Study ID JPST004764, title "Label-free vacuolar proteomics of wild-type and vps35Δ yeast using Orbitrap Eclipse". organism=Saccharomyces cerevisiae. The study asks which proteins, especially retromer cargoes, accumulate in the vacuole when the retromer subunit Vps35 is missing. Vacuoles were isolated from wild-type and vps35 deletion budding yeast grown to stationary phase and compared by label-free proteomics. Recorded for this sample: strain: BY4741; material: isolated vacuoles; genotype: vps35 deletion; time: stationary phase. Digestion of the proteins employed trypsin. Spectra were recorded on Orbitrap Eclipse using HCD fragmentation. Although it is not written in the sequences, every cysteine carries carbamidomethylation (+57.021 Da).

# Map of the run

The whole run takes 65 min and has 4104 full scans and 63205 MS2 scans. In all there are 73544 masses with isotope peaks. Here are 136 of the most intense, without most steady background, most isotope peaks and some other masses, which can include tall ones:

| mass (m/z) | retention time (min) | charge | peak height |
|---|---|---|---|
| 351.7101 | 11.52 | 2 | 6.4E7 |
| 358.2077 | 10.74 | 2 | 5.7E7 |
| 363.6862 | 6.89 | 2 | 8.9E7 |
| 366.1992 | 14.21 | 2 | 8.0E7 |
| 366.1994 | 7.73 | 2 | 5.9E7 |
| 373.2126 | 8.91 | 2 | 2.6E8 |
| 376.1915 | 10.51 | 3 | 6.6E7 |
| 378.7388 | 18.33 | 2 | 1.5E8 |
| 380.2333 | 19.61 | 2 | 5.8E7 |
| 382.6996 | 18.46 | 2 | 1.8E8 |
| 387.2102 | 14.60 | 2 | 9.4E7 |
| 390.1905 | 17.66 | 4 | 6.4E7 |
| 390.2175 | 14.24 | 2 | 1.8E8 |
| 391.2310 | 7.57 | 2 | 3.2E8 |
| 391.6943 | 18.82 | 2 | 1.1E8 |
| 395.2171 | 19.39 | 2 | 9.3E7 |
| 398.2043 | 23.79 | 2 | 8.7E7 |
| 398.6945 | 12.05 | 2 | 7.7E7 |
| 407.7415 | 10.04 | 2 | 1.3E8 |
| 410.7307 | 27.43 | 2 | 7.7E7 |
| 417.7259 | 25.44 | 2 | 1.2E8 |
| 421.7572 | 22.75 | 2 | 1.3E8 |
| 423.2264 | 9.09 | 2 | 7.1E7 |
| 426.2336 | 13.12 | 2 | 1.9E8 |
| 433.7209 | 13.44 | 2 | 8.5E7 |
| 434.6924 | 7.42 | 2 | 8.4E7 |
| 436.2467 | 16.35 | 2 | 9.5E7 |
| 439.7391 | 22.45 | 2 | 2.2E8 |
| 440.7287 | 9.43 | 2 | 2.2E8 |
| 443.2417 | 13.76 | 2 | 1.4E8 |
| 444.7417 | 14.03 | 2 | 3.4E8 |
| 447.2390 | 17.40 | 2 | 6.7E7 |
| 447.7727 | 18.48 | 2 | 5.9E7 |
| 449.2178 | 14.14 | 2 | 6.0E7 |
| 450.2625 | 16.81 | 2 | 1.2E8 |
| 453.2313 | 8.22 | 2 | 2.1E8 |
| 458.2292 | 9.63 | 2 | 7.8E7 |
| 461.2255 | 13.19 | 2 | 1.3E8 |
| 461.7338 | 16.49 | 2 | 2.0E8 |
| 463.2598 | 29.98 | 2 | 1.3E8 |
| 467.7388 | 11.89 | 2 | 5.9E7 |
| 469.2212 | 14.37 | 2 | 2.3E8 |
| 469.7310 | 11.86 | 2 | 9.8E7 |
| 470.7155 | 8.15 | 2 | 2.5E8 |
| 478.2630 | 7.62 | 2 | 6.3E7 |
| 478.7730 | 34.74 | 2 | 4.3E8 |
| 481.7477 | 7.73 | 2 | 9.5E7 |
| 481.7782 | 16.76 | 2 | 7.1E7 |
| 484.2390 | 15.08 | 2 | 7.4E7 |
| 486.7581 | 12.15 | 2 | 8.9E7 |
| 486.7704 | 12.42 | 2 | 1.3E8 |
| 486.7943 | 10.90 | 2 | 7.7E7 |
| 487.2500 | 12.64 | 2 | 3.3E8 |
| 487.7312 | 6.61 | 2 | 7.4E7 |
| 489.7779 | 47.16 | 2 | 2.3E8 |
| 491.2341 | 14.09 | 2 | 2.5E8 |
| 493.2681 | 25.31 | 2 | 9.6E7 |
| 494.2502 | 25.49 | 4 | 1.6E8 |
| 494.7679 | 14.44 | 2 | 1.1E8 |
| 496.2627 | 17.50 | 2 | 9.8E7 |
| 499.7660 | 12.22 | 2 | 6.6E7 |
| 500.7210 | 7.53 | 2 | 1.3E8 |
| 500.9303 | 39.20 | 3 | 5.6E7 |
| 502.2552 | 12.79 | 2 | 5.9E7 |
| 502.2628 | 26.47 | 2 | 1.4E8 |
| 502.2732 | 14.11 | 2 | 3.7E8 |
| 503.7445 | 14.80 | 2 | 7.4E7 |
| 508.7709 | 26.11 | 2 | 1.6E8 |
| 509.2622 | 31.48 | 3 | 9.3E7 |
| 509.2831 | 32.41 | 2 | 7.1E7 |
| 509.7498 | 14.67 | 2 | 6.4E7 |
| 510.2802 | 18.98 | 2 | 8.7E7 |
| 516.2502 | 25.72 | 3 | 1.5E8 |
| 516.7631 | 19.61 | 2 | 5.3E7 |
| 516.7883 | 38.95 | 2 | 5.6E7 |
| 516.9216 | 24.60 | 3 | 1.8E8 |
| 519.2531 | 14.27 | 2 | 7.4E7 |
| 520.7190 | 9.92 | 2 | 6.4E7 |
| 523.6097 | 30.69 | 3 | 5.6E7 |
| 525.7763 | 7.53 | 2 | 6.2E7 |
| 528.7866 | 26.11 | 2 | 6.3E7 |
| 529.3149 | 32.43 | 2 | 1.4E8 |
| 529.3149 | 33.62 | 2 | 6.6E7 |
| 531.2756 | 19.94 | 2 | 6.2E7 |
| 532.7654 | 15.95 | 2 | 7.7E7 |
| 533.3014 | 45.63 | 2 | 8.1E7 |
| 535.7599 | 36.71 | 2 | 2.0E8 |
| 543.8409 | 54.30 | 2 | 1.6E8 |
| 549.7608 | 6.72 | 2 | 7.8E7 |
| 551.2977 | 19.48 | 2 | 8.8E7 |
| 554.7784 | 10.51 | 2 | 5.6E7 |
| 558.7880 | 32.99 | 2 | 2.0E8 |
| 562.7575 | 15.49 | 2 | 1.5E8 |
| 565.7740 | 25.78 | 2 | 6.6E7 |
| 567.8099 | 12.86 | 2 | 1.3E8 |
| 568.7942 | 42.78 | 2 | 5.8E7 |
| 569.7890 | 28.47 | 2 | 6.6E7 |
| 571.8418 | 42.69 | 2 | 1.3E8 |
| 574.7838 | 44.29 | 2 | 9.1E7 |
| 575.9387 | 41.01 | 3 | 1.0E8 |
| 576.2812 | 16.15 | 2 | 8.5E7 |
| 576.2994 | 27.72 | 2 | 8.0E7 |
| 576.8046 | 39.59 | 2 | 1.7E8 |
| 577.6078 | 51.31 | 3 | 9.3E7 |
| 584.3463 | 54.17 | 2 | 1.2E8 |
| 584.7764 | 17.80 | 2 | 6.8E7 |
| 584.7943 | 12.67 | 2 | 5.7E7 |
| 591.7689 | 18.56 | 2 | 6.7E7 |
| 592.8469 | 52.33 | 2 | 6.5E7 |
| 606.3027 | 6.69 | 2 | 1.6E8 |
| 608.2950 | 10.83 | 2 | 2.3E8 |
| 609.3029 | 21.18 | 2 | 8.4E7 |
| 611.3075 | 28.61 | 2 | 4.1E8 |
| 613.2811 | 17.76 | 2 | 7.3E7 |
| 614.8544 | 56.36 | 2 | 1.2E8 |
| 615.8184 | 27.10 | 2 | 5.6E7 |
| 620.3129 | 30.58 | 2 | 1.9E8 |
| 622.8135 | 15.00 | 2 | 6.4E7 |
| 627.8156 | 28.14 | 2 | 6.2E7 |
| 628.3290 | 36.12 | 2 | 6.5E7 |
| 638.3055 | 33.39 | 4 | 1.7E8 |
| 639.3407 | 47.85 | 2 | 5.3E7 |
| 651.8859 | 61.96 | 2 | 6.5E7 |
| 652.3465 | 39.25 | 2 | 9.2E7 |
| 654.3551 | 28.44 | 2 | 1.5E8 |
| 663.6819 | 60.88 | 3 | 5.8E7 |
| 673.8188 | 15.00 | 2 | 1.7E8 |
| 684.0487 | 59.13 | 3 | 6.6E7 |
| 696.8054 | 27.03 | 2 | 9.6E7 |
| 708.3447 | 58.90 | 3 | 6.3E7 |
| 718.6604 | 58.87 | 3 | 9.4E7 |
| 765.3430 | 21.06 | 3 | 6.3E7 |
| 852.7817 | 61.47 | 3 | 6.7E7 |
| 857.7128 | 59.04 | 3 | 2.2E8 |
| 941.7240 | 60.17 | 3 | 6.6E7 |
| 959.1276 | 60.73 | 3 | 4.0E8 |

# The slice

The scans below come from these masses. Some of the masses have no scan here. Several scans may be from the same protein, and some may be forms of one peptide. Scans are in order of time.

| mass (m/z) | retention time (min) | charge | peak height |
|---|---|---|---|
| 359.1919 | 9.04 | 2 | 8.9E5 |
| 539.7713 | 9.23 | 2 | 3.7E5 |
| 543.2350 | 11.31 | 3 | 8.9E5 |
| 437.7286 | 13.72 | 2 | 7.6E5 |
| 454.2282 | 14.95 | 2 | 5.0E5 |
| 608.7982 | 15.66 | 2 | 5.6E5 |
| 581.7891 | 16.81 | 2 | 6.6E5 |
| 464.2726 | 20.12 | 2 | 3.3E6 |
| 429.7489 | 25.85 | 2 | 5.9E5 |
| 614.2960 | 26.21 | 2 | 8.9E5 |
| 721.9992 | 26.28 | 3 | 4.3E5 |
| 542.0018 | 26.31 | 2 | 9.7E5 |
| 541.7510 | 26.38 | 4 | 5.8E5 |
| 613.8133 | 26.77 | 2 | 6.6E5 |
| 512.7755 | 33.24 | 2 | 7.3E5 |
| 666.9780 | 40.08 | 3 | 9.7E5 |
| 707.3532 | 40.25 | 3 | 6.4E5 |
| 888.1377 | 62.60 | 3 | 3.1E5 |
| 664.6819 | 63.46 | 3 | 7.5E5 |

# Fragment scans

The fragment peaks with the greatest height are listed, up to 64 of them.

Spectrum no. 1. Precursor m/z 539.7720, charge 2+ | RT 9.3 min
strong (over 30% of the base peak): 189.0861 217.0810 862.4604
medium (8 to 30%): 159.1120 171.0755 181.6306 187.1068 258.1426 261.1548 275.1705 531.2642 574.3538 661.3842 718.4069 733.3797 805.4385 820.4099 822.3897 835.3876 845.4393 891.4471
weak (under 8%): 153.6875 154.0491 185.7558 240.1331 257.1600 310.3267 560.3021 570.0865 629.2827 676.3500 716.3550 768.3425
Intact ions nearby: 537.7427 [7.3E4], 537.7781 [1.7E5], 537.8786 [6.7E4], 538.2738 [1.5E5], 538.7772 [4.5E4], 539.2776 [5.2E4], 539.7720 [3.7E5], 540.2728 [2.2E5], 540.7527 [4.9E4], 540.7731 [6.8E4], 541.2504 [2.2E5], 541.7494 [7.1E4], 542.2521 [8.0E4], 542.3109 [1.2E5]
Peptide: SEGSGSSLVQK
Confidence: very high, 99%
From: DNA-directed RNA polymerase III subunit RPC4 (RPC53, P25441)
Labelled peaks:
189.0861 → a2
217.0810 → b2
257.1600 → y2-H2O
258.1426 → y2-NH3
275.1705 → y2
574.3538 → y5
661.3842 → y6
718.4069 → y7
805.4385 → y8
845.4393 → y9-NH3
862.4604 → y9

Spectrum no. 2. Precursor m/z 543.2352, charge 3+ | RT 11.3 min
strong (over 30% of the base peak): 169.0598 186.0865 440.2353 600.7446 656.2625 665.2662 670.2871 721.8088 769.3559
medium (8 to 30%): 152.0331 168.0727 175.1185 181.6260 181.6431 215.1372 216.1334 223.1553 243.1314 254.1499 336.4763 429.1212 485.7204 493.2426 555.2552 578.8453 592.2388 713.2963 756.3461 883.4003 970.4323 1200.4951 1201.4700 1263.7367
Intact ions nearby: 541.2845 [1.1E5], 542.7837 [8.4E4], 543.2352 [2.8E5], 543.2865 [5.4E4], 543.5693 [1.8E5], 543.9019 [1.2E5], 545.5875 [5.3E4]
Peptide: GQLEDDSNVDDQHR
Confidence: very high, 99%
From: Uncharacterized protein YGR126W (YGR126W, P53274)
Labelled peaks:
169.0598 → b2-NH3
175.1185 → y1
186.0865 → b2
215.1372 → int. LE-CO
243.1314 → int. LE
440.2353 → y3
485.7204 → y8²⁺
600.7446 → y10²⁺
656.2625 → y11-H2O²⁺
665.2662 → y11²⁺
670.2871 → y5
713.2963 → y12-NH3²⁺
721.8088 → y12²⁺
769.3559 → y6
883.4003 → y7
970.4323 → y8
1200.4951 → y10

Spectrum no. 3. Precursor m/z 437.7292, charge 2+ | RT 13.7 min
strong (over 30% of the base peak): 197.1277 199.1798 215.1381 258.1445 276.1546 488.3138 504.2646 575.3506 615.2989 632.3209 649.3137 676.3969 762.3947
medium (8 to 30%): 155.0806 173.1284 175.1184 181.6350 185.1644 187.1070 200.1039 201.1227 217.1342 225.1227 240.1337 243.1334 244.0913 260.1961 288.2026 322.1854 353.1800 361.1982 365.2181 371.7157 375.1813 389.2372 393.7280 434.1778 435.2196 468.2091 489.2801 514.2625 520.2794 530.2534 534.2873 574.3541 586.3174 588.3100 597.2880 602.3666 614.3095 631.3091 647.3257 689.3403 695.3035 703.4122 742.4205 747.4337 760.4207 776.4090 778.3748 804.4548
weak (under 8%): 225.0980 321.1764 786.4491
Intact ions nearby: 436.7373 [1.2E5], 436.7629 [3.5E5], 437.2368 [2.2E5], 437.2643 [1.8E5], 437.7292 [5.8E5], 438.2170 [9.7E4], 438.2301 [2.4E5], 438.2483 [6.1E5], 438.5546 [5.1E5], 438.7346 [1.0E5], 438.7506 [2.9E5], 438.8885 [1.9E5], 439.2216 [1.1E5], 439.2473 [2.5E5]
Peptide: EIQDLEK
Confidence: high, 85%
From: E3 ubiquitin-protein ligase BRE1 (BRE1, Q07457) (or a close relative)
Labelled peaks:
215.1381 → a2
225.1227 → b2-H2O
243.1334 → b2
258.1445 → y2-H2O
276.1546 → y2
353.1800 → b3-H2O
389.2372 → y3
468.2091 → b4-H2O
504.2646 → y4
614.3095 → y5-H2O
615.2989 → y5-NH3
632.3209 → y5

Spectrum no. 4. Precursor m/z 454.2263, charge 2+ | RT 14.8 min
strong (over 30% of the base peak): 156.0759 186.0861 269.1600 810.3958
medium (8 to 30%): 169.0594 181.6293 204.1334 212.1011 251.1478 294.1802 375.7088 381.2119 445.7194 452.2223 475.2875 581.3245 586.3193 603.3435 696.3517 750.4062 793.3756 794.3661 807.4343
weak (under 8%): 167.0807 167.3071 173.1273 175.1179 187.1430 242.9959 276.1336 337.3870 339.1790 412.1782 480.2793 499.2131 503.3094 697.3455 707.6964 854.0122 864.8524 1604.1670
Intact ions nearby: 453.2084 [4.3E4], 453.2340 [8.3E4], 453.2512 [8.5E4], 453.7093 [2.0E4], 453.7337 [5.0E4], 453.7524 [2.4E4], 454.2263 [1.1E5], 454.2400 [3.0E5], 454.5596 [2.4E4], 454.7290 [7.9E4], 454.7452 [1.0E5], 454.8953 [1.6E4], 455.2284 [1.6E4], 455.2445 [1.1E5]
Peptide: PNDTVSFK
Confidence: very high, 99%
From: NADH-cytochrome b5 reductase 2 (MCR1, P36060)
Labelled peaks:
212.1011 → b2
294.1802 → y2
381.2119 → y3
445.7194 → p-NH3²⁺
480.2793 → y4
581.3245 → y5
696.3517 → y6
793.3756 → y7-NH3
810.3958 → y7

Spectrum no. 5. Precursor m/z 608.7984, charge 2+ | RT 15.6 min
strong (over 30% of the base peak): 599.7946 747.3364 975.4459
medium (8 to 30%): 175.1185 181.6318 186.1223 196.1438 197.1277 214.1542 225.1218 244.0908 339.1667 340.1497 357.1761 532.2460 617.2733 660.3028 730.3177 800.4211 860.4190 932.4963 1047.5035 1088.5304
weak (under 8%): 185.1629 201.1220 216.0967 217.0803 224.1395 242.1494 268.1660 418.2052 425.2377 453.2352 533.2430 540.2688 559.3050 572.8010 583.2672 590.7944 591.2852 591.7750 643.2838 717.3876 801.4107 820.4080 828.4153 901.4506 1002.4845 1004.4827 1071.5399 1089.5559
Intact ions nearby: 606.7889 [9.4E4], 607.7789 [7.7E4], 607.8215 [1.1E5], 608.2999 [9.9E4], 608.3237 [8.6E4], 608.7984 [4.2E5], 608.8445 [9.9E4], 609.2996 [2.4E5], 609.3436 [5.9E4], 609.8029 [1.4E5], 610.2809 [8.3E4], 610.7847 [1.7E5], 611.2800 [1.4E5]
Peptide: QLDLSQNNER
Confidence: very high, 99%
From: E3 ubiquitin-protein ligase BRE1 (BRE1, Q07457)
Labelled peaks:
175.1185 → y1
201.1220 → int. LS
214.1542 → a2
216.0967 → int. SQ
224.1395 → b2-H2O
225.1218 → b2-NH3
242.1494 → b2
244.0908 → int. NE
339.1667 → b3-H2O
340.1497 → b3-NH3
357.1761 → b3
418.2052 → y3
453.2352 → b4-NH3
532.2460 → y4
540.2688 → b5-NH3
599.7946 → p-H2O²⁺
643.2838 → y5-NH3
660.3028 → y5
747.3364 → y6
860.4190 → y7
975.4459 → y8
1088.5304 → y9

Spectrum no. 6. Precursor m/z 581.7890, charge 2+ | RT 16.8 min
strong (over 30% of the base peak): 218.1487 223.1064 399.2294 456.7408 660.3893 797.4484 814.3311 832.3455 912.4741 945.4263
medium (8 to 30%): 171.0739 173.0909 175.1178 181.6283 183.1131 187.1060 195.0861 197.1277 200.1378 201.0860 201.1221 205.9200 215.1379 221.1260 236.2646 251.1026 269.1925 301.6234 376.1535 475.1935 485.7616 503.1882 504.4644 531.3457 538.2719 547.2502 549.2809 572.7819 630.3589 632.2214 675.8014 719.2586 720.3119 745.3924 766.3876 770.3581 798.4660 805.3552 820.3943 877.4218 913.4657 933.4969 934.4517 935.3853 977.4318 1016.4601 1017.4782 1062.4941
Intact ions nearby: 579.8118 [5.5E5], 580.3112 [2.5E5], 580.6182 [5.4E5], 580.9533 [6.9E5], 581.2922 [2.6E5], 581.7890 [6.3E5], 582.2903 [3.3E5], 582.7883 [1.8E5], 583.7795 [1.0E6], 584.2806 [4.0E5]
Peptide: SYDHESLLAK
Confidence: very high, 99%
From: E3 ubiquitin-protein ligase BRE1 (BRE1, Q07457)
Labelled peaks:
200.1378 → y2-H2O
201.1221 → y2-NH3
218.1487 → y2
223.1064 → a2
251.1026 → b2
399.2294 → y7²⁺
456.7408 → y8²⁺
475.1935 → a4
503.1882 → b4
531.3457 → y5
538.2719 → y9²⁺
572.7819 → p-H2O²⁺
632.2214 → b5
660.3893 → y6
719.2586 → b6
797.4484 → y7
814.3311 → b7-H2O
832.3455 → b7
912.4741 → y8
945.4263 → b8
1016.4601 → b9

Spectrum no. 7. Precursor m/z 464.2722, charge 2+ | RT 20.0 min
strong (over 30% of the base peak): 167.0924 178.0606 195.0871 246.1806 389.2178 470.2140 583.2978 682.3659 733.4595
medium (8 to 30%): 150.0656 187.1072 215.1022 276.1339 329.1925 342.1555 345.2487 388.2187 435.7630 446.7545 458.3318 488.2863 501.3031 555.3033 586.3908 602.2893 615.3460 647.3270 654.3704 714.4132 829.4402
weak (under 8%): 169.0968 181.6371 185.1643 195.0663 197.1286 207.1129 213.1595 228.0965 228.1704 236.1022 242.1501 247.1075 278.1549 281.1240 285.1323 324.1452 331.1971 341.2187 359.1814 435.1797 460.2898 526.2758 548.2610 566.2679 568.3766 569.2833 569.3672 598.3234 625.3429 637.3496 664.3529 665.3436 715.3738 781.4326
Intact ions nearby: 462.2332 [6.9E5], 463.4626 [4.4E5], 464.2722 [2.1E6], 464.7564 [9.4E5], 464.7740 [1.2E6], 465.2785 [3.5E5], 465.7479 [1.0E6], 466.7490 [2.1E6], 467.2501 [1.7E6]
Peptide: GHFQLVVK
Confidence: very high, 99%
From: NADH-cytochrome b5 reductase 2 (MCR1, P36060)
Labelled peaks:
167.0924 → a2
185.1643 → int. LV-CO
195.0871 → b2
213.1595 → int. LV
228.1704 → y2-H2O
242.1501 → int. QL
246.1806 → y2
276.1339 → int. FQ
285.1323 → int. HF
324.1452 → b3-H2O
341.2187 → int. QLV
342.1555 → b3
345.2487 → y3
389.2178 → int. FQL
435.7630 → y7²⁺
458.3318 → y4
470.2140 → b4
488.2863 → int. FQLV
526.2758 → int. HFQL
555.3033 → a5
566.2679 → b5-NH3
569.3672 → y5-NH3
583.2978 → b5
586.3908 → y5
654.3704 → a6
664.3529 → b6-H2O
665.3436 → b6-NH3
682.3659 → b6
733.4595 → y6
781.4326 → b7

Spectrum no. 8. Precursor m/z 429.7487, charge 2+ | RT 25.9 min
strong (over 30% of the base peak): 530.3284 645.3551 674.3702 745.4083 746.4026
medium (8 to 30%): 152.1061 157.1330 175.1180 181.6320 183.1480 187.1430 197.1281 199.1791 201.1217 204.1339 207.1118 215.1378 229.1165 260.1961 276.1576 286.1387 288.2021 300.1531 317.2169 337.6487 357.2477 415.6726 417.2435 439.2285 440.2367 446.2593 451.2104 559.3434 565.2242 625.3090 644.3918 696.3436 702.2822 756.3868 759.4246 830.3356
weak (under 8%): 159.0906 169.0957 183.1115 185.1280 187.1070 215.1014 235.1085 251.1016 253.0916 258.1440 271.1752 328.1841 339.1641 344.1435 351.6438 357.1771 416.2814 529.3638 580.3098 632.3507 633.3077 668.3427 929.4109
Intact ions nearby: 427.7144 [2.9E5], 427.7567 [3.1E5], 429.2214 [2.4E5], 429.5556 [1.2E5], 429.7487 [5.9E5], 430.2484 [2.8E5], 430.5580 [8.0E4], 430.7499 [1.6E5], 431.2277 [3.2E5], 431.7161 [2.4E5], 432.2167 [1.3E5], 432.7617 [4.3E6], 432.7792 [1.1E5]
Peptide: LADLGLEK
Confidence: very high, 98%
From: DNA-directed RNA polymerase III subunit RPC4 (RPC53, P25441)
Labelled peaks:
157.1330 → a2
185.1280 → b2
258.1440 → y2-H2O
276.1576 → y2
300.1531 → b3
446.2593 → y4
559.3434 → y5
674.3702 → y6
745.4083 → y7

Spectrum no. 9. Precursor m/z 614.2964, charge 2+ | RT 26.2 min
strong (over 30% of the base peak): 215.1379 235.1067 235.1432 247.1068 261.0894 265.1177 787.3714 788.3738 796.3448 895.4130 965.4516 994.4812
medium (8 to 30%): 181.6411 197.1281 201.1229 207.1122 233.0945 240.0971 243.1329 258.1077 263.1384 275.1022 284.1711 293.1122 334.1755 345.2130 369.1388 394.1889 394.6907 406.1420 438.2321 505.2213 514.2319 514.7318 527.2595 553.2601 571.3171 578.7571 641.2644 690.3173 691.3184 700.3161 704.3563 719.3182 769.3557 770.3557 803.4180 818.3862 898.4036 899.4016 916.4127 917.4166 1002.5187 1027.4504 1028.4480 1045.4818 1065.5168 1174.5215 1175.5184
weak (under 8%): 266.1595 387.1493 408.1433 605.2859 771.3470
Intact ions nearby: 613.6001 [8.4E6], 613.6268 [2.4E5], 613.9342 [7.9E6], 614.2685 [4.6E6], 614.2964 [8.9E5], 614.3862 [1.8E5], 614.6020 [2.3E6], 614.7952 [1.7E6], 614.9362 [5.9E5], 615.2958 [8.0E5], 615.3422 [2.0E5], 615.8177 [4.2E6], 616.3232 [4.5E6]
Peptide: VYFVEEANEK
Confidence: high, 90%
From: Protein AF-9 homolog (YAF9, P53930)
Labelled peaks:
235.1432 → a2
263.1384 → b2
605.2859 → p-H2O²⁺
719.3182 → y6
818.3862 → y7
965.4516 → y8
Further peaks fit a co-eluting peptide: YAVVNEDGSFK (2+), giving b2 235.1067, b3 334.1755, y4 438.2321, y5 553.2601, y7 796.3448, y8 895.4130, y9 994.4812, y10 1065.5168

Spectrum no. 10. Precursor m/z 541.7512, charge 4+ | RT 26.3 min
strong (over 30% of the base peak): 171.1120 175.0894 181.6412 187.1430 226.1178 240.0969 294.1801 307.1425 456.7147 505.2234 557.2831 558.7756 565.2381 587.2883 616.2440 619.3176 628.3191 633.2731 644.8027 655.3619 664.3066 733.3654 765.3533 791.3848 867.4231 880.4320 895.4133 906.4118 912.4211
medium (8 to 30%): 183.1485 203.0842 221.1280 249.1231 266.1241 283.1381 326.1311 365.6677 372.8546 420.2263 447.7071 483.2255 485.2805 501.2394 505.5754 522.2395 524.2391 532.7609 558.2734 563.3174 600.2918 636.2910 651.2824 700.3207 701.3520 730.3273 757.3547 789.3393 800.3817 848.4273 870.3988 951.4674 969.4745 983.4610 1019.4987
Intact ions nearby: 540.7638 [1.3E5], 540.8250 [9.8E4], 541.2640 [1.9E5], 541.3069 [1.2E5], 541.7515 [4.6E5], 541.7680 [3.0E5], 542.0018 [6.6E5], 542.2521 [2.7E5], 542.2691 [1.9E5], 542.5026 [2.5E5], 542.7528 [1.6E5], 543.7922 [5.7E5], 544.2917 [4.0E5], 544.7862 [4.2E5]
Peptide: EQQHQPQN[Deamidated]GPLDYAHICK
Confidence: very high, 99%
From: Uncharacterized protein YBR126W-A (YBR126W-A, Q8TGU7)
Labelled peaks:
240.0969 → b2-H2O
307.1425 → y2
365.6677 → b6-H2O²⁺
372.8546 → y9³⁺
420.2263 → y3
501.2394 → y8-H2O²⁺
522.2395 → int. QQHQ
557.2831 → y4
558.7756 → y9²⁺
587.2883 → y10²⁺
628.3191 → y5
633.2731 → b5-H2O
636.2910 → y16³⁺
644.8027 → y11²⁺
651.2824 → b5
700.3207 → y12-NH3²⁺
730.3273 → b6-H2O
757.3547 → y13²⁺
791.3848 → y6
906.4118 → y7
1019.4987 → y8

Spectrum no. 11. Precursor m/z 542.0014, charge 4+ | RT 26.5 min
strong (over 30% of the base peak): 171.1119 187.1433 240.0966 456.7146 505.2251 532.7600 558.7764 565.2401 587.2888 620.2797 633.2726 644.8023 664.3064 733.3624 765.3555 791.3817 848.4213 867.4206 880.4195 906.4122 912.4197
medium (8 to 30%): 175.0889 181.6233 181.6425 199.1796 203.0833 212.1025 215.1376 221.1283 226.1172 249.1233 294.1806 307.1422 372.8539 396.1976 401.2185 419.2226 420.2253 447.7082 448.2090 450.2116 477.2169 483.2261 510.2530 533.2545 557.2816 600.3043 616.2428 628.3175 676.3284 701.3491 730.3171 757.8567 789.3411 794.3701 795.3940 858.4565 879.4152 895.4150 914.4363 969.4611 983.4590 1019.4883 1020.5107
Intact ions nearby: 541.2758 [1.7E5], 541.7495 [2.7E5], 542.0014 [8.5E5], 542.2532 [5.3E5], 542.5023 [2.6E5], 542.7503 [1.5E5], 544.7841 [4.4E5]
Peptide: EQQHQPQN[Deamidated]GPLDYAHICK isolated at M+1
Confidence: high, 90%
From: Uncharacterized protein YBR126W-A (YBR126W-A, Q8TGU7)
Labelled peaks:
240.0966 → b2-H2O
307.1422 → y2
372.8539 → y9³⁺
396.1976 → y6²⁺
420.2253 → y3
510.2530 → y8²⁺
557.2816 → y4
558.7764 → y9²⁺
587.2888 → y10²⁺
628.3175 → y5
633.2726 → b5-H2O
644.8023 → y11²⁺
730.3171 → b6-H2O
791.3817 → y6
906.4122 → y7
1019.4883 → y8

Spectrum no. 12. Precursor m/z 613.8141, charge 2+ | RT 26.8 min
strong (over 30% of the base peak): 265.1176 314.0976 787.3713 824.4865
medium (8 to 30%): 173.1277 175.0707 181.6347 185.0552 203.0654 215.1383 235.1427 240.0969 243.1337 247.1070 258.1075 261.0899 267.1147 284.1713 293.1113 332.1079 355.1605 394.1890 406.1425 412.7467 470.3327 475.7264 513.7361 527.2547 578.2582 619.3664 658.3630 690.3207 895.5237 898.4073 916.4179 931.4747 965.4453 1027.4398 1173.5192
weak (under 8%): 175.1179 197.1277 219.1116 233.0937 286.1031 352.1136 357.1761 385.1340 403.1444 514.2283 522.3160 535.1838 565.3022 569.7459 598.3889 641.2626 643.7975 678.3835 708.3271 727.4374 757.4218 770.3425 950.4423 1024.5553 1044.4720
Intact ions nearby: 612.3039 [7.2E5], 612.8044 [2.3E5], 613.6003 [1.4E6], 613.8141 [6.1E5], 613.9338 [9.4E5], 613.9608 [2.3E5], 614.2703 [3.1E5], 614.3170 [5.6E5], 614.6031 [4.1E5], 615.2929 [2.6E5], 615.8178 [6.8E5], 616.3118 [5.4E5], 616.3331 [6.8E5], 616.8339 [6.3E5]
Peptide: DSEAPEQPLLK
Confidence: very high, 99%
From: Uncharacterized protein YGR126W (YGR126W, P53274)
Labelled peaks:
175.0707 → a2
185.0552 → b2-H2O
203.0654 → b2
314.0976 → b3-H2O
332.1079 → b3
355.1605 → int. PEQ
385.1340 → b4-H2O
403.1444 → b4
412.7467 → y7²⁺
470.3327 → y4
598.3889 → y5
678.3835 → int. PEQPLL
727.4374 → y6
824.4865 → y7
895.5237 → y8
1024.5553 → y9
Further peaks fit a co-eluting peptide: EYMEIEQEPYNEHK (3+), giving y2 284.1713, b2 293.1113, y4 527.2547, y5 690.3207, y6 787.3713, y7 916.4179, y8 1044.4720, y9 1173.5192

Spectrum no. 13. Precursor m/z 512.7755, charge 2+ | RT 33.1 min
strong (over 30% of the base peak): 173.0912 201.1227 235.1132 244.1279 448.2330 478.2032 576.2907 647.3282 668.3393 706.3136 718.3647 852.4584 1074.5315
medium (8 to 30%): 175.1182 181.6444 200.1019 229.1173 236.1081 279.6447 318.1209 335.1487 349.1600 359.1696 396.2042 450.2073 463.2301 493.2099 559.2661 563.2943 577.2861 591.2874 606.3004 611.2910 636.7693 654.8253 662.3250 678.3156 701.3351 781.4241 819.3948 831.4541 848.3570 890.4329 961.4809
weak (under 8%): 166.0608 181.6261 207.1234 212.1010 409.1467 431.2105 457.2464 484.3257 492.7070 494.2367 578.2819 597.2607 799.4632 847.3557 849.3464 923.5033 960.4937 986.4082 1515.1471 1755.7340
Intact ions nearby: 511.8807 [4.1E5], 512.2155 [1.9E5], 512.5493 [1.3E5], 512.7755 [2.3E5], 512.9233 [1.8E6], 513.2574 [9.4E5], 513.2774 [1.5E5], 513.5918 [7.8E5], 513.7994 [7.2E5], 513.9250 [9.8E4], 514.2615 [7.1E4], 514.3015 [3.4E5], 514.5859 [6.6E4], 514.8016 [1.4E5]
Peptide: TAALPNFYK
Confidence: very high, 99%
From: Phospholipid-transporting ATPase accessory subunit CRF1 (YNR048W, P53740)
Labelled peaks:
173.0912 → b2
244.1279 → b3
457.2464 → y3
668.3393 → y5
781.4241 → y6
852.4584 → y7
923.5033 → y8

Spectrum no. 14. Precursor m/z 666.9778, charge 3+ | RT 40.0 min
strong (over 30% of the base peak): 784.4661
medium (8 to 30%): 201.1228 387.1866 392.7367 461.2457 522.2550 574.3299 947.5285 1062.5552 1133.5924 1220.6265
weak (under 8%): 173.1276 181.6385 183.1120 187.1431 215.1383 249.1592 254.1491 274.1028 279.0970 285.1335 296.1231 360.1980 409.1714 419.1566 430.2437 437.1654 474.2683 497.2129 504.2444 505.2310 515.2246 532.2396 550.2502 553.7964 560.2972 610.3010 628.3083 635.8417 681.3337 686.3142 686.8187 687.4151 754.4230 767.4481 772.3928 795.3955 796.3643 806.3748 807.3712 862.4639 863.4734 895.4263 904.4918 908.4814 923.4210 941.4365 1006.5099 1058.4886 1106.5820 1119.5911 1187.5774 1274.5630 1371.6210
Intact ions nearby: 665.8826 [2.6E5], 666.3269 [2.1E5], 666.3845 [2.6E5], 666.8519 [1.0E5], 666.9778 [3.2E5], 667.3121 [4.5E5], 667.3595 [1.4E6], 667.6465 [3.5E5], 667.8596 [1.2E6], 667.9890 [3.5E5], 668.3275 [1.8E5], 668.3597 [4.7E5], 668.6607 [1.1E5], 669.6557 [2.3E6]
Peptide: HFETIPSEYVDYHFSK
Confidence: high, 90%
From: Phospholipid-transporting ATPase accessory subunit CRF1 (YNR048W, P53740)
Labelled peaks:
285.1335 → b2
497.2129 → b4-H2O
515.2246 → b4
610.3010 → b5-H2O
628.3083 → b5
681.3337 → y5
686.3142 → y11²⁺
686.8187 → y11²⁺+i
796.3643 → y6
895.4263 → y7
923.4210 → b8-H2O
941.4365 → b8
1058.4886 → y8
1274.5630 → y10
1371.6210 → y11
Further peaks fit a co-eluting peptide: TILDHPNIPWK (2+), giving b2 215.1383, y3 430.2437, y6 754.4230, b8 904.4918, y8 1006.5099, y9 1119.5911

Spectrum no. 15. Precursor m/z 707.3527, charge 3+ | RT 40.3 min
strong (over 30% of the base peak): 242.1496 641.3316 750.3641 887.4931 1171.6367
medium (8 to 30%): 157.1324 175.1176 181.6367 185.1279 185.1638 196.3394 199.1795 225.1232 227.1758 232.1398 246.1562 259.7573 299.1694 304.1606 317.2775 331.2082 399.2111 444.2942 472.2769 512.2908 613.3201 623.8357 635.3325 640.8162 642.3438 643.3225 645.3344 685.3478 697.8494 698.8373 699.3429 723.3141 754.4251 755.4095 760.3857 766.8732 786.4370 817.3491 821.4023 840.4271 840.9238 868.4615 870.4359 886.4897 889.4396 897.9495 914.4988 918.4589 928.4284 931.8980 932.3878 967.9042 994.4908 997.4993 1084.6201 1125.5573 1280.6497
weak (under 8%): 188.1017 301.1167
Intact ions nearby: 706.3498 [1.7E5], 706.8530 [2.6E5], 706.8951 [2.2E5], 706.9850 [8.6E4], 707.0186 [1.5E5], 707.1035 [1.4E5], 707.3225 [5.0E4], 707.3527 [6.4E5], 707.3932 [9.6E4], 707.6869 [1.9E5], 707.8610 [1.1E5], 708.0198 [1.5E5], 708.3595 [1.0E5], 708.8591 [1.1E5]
Peptide: KTELYDPFQENLEIHSR isolated at M+1
Confidence: very high, 99%
From: Enhancer of polycomb-like protein 1 (EPL1, P43572)
Labelled peaks:
175.1176 → y1
399.2111 → y3
472.2769 → b4
512.2908 → y4
635.3325 → b5
641.3316 → y5
685.3478 → y11²⁺
750.3641 → b6
754.4251 → y6
868.4615 → y7
994.4908 → b8
997.4993 → y8
1125.5573 → y9

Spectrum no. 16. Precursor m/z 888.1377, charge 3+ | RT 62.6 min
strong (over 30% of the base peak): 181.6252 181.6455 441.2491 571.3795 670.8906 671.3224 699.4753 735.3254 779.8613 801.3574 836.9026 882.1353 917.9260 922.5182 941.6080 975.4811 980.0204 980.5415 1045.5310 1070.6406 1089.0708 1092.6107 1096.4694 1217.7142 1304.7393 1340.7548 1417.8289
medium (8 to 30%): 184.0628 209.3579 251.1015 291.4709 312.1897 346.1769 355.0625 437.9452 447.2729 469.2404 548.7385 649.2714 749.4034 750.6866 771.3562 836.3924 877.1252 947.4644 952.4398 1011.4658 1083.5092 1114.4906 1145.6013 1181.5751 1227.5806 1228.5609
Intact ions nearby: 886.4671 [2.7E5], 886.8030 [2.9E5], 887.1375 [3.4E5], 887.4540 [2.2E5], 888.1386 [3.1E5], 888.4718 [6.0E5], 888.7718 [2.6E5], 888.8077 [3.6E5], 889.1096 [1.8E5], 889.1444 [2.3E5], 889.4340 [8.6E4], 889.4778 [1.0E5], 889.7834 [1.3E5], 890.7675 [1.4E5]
Peptide: QPFLSMDPESILSFEELKPTLIK
Confidence: very high, 99%
From: Enhancer of polycomb-like protein 1 (EPL1, P43572)
Labelled peaks:
312.1897 → int. PTL
469.2404 → b4-NH3
571.3795 → y5
699.4753 → y6
801.3574 → b7-H2O
882.1353 → p-H2O³⁺
922.5182 → y16²⁺
941.6080 → y8
980.0204 → y17²⁺
1070.6406 → y9
1089.0708 → y19²⁺
1114.4906 → b10-H2O
1145.6013 → y20²⁺
1217.7142 → y10
1227.5806 → b11-H2O
1228.5609 → b11-NH3
1304.7393 → y11
1417.8289 → y12

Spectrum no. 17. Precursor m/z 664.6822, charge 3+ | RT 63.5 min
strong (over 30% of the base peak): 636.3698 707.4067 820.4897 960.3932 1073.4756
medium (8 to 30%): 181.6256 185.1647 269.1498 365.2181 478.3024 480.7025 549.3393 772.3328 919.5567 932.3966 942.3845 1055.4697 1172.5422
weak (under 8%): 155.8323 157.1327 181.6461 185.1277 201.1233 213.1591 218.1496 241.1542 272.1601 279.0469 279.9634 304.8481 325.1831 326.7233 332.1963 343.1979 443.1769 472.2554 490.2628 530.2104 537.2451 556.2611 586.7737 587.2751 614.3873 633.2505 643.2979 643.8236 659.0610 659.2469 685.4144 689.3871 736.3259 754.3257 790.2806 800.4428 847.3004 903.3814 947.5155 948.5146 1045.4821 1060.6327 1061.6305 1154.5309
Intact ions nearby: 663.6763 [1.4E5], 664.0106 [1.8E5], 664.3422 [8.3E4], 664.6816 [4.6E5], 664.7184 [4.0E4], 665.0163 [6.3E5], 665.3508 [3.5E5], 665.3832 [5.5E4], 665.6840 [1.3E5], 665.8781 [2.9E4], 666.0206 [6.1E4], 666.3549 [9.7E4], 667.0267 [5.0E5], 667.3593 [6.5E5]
Peptide: LPTEDSEMGLVLASALFAK
Confidence: high, 95%
From: NADH-cytochrome b5 reductase 2 (MCR1, P36060)
Labelled peaks:
157.1327 → int. LA-CO
185.1277 → int. LA
185.1647 → int. LV-CO
201.1233 → y2-NH3
213.1591 → int. LV
218.1496 → y2
272.1601 → int. LAS
332.1963 → int. ALF
343.1979 → int. LASA
365.2181 → y3
443.1769 → int. PTED
478.3024 → y4
530.2104 → int. PTEDS
549.3393 → y5
556.2611 → b5
636.3698 → y6
643.2979 → b6
659.2469 → int. PTEDSE
689.3871 → y7-H2O
707.4067 → y7
754.3257 → b7-H2O
772.3328 → b7
820.4897 → y8
903.3814 → b8
919.5567 → y9
932.3966 → a9
942.3845 → b9-H2O
960.3932 → b9
1045.4821 → a10
1055.4697 → b10-H2O
1073.4756 → b10
1154.5309 → b11-H2O
1172.5422 → b11

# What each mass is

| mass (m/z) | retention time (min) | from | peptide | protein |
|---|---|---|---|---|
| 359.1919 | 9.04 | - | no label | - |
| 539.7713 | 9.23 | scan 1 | SEGSGSSLVQK | RPC53 |
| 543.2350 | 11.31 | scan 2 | GQLEDDSNVDDQHR | YGR126W |
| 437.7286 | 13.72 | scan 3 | EIQDLEK | BRE1 (or a close relative) |
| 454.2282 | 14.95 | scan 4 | PNDTVSFK | MCR1 |
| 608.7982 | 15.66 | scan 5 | QLDLSQNNER | BRE1 |
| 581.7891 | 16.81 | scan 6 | SYDHESLLAK | BRE1 |
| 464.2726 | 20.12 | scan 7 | GHFQLVVK | MCR1 |
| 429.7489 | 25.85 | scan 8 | LADLGLEK | RPC53 |
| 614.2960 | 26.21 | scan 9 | VYFVEEANEK | YAF9 |
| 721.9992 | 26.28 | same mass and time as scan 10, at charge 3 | EQQHQPQN[Deamidated]GPLDYAHICK | YBR126W-A |
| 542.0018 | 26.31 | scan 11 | EQQHQPQN[Deamidated]GPLDYAHICK isolated at M+1 | YBR126W-A |
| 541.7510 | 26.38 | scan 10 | EQQHQPQN[Deamidated]GPLDYAHICK | YBR126W-A |
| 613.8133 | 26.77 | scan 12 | DSEAPEQPLLK | YGR126W |
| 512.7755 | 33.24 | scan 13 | TAALPNFYK | YNR048W |
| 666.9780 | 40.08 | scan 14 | HFETIPSEYVDYHFSK | YNR048W |
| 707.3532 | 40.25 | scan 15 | KTELYDPFQENLEIHSR isolated at M+1 | EPL1 |
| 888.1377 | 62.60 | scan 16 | QPFLSMDPESILSFEELKPTLIK | EPL1 |
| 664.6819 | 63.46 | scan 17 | LPTEDSEMGLVLASALFAK | MCR1 |

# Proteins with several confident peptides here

- Scans 1 and 8: 2 peptides of DNA-directed RNA polymerase III subunit RPC4 (RPC53, P25441). These scans cover residues 116-126 and 259-266 of its 422 residues.
- Scans 2 and 12: 2 peptides of Uncharacterized protein YGR126W (YGR126W, P53274). These scans cover residues 36-46 and 54-67 of its 230 residues.
- Scans 3, 5 and 6: 3 peptides of E3 ubiquitin-protein ligase BRE1 (BRE1, Q07457). These scans cover residues 314-323, 444-450 and 535-544 of its 700 residues. 1 of the peptides could also come from a close relative.
- Scans 4, 7 and 17: 3 peptides of NADH-cytochrome b5 reductase 2 (MCR1, P36060). These scans cover residues 75-93, 116-123 and 139-146 of its 302 residues.
- Scans 13 and 14: 2 peptides of Phospholipid-transporting ATPase accessory subunit CRF1 (YNR048W, P53740). These scans cover residues 90-105 and 278-286 of its 393 residues.
- Scans 15 and 16: 2 peptides of Enhancer of polycomb-like protein 1 (EPL1, P43572). These scans cover residues 204-226 and 616-632 of its 832 residues.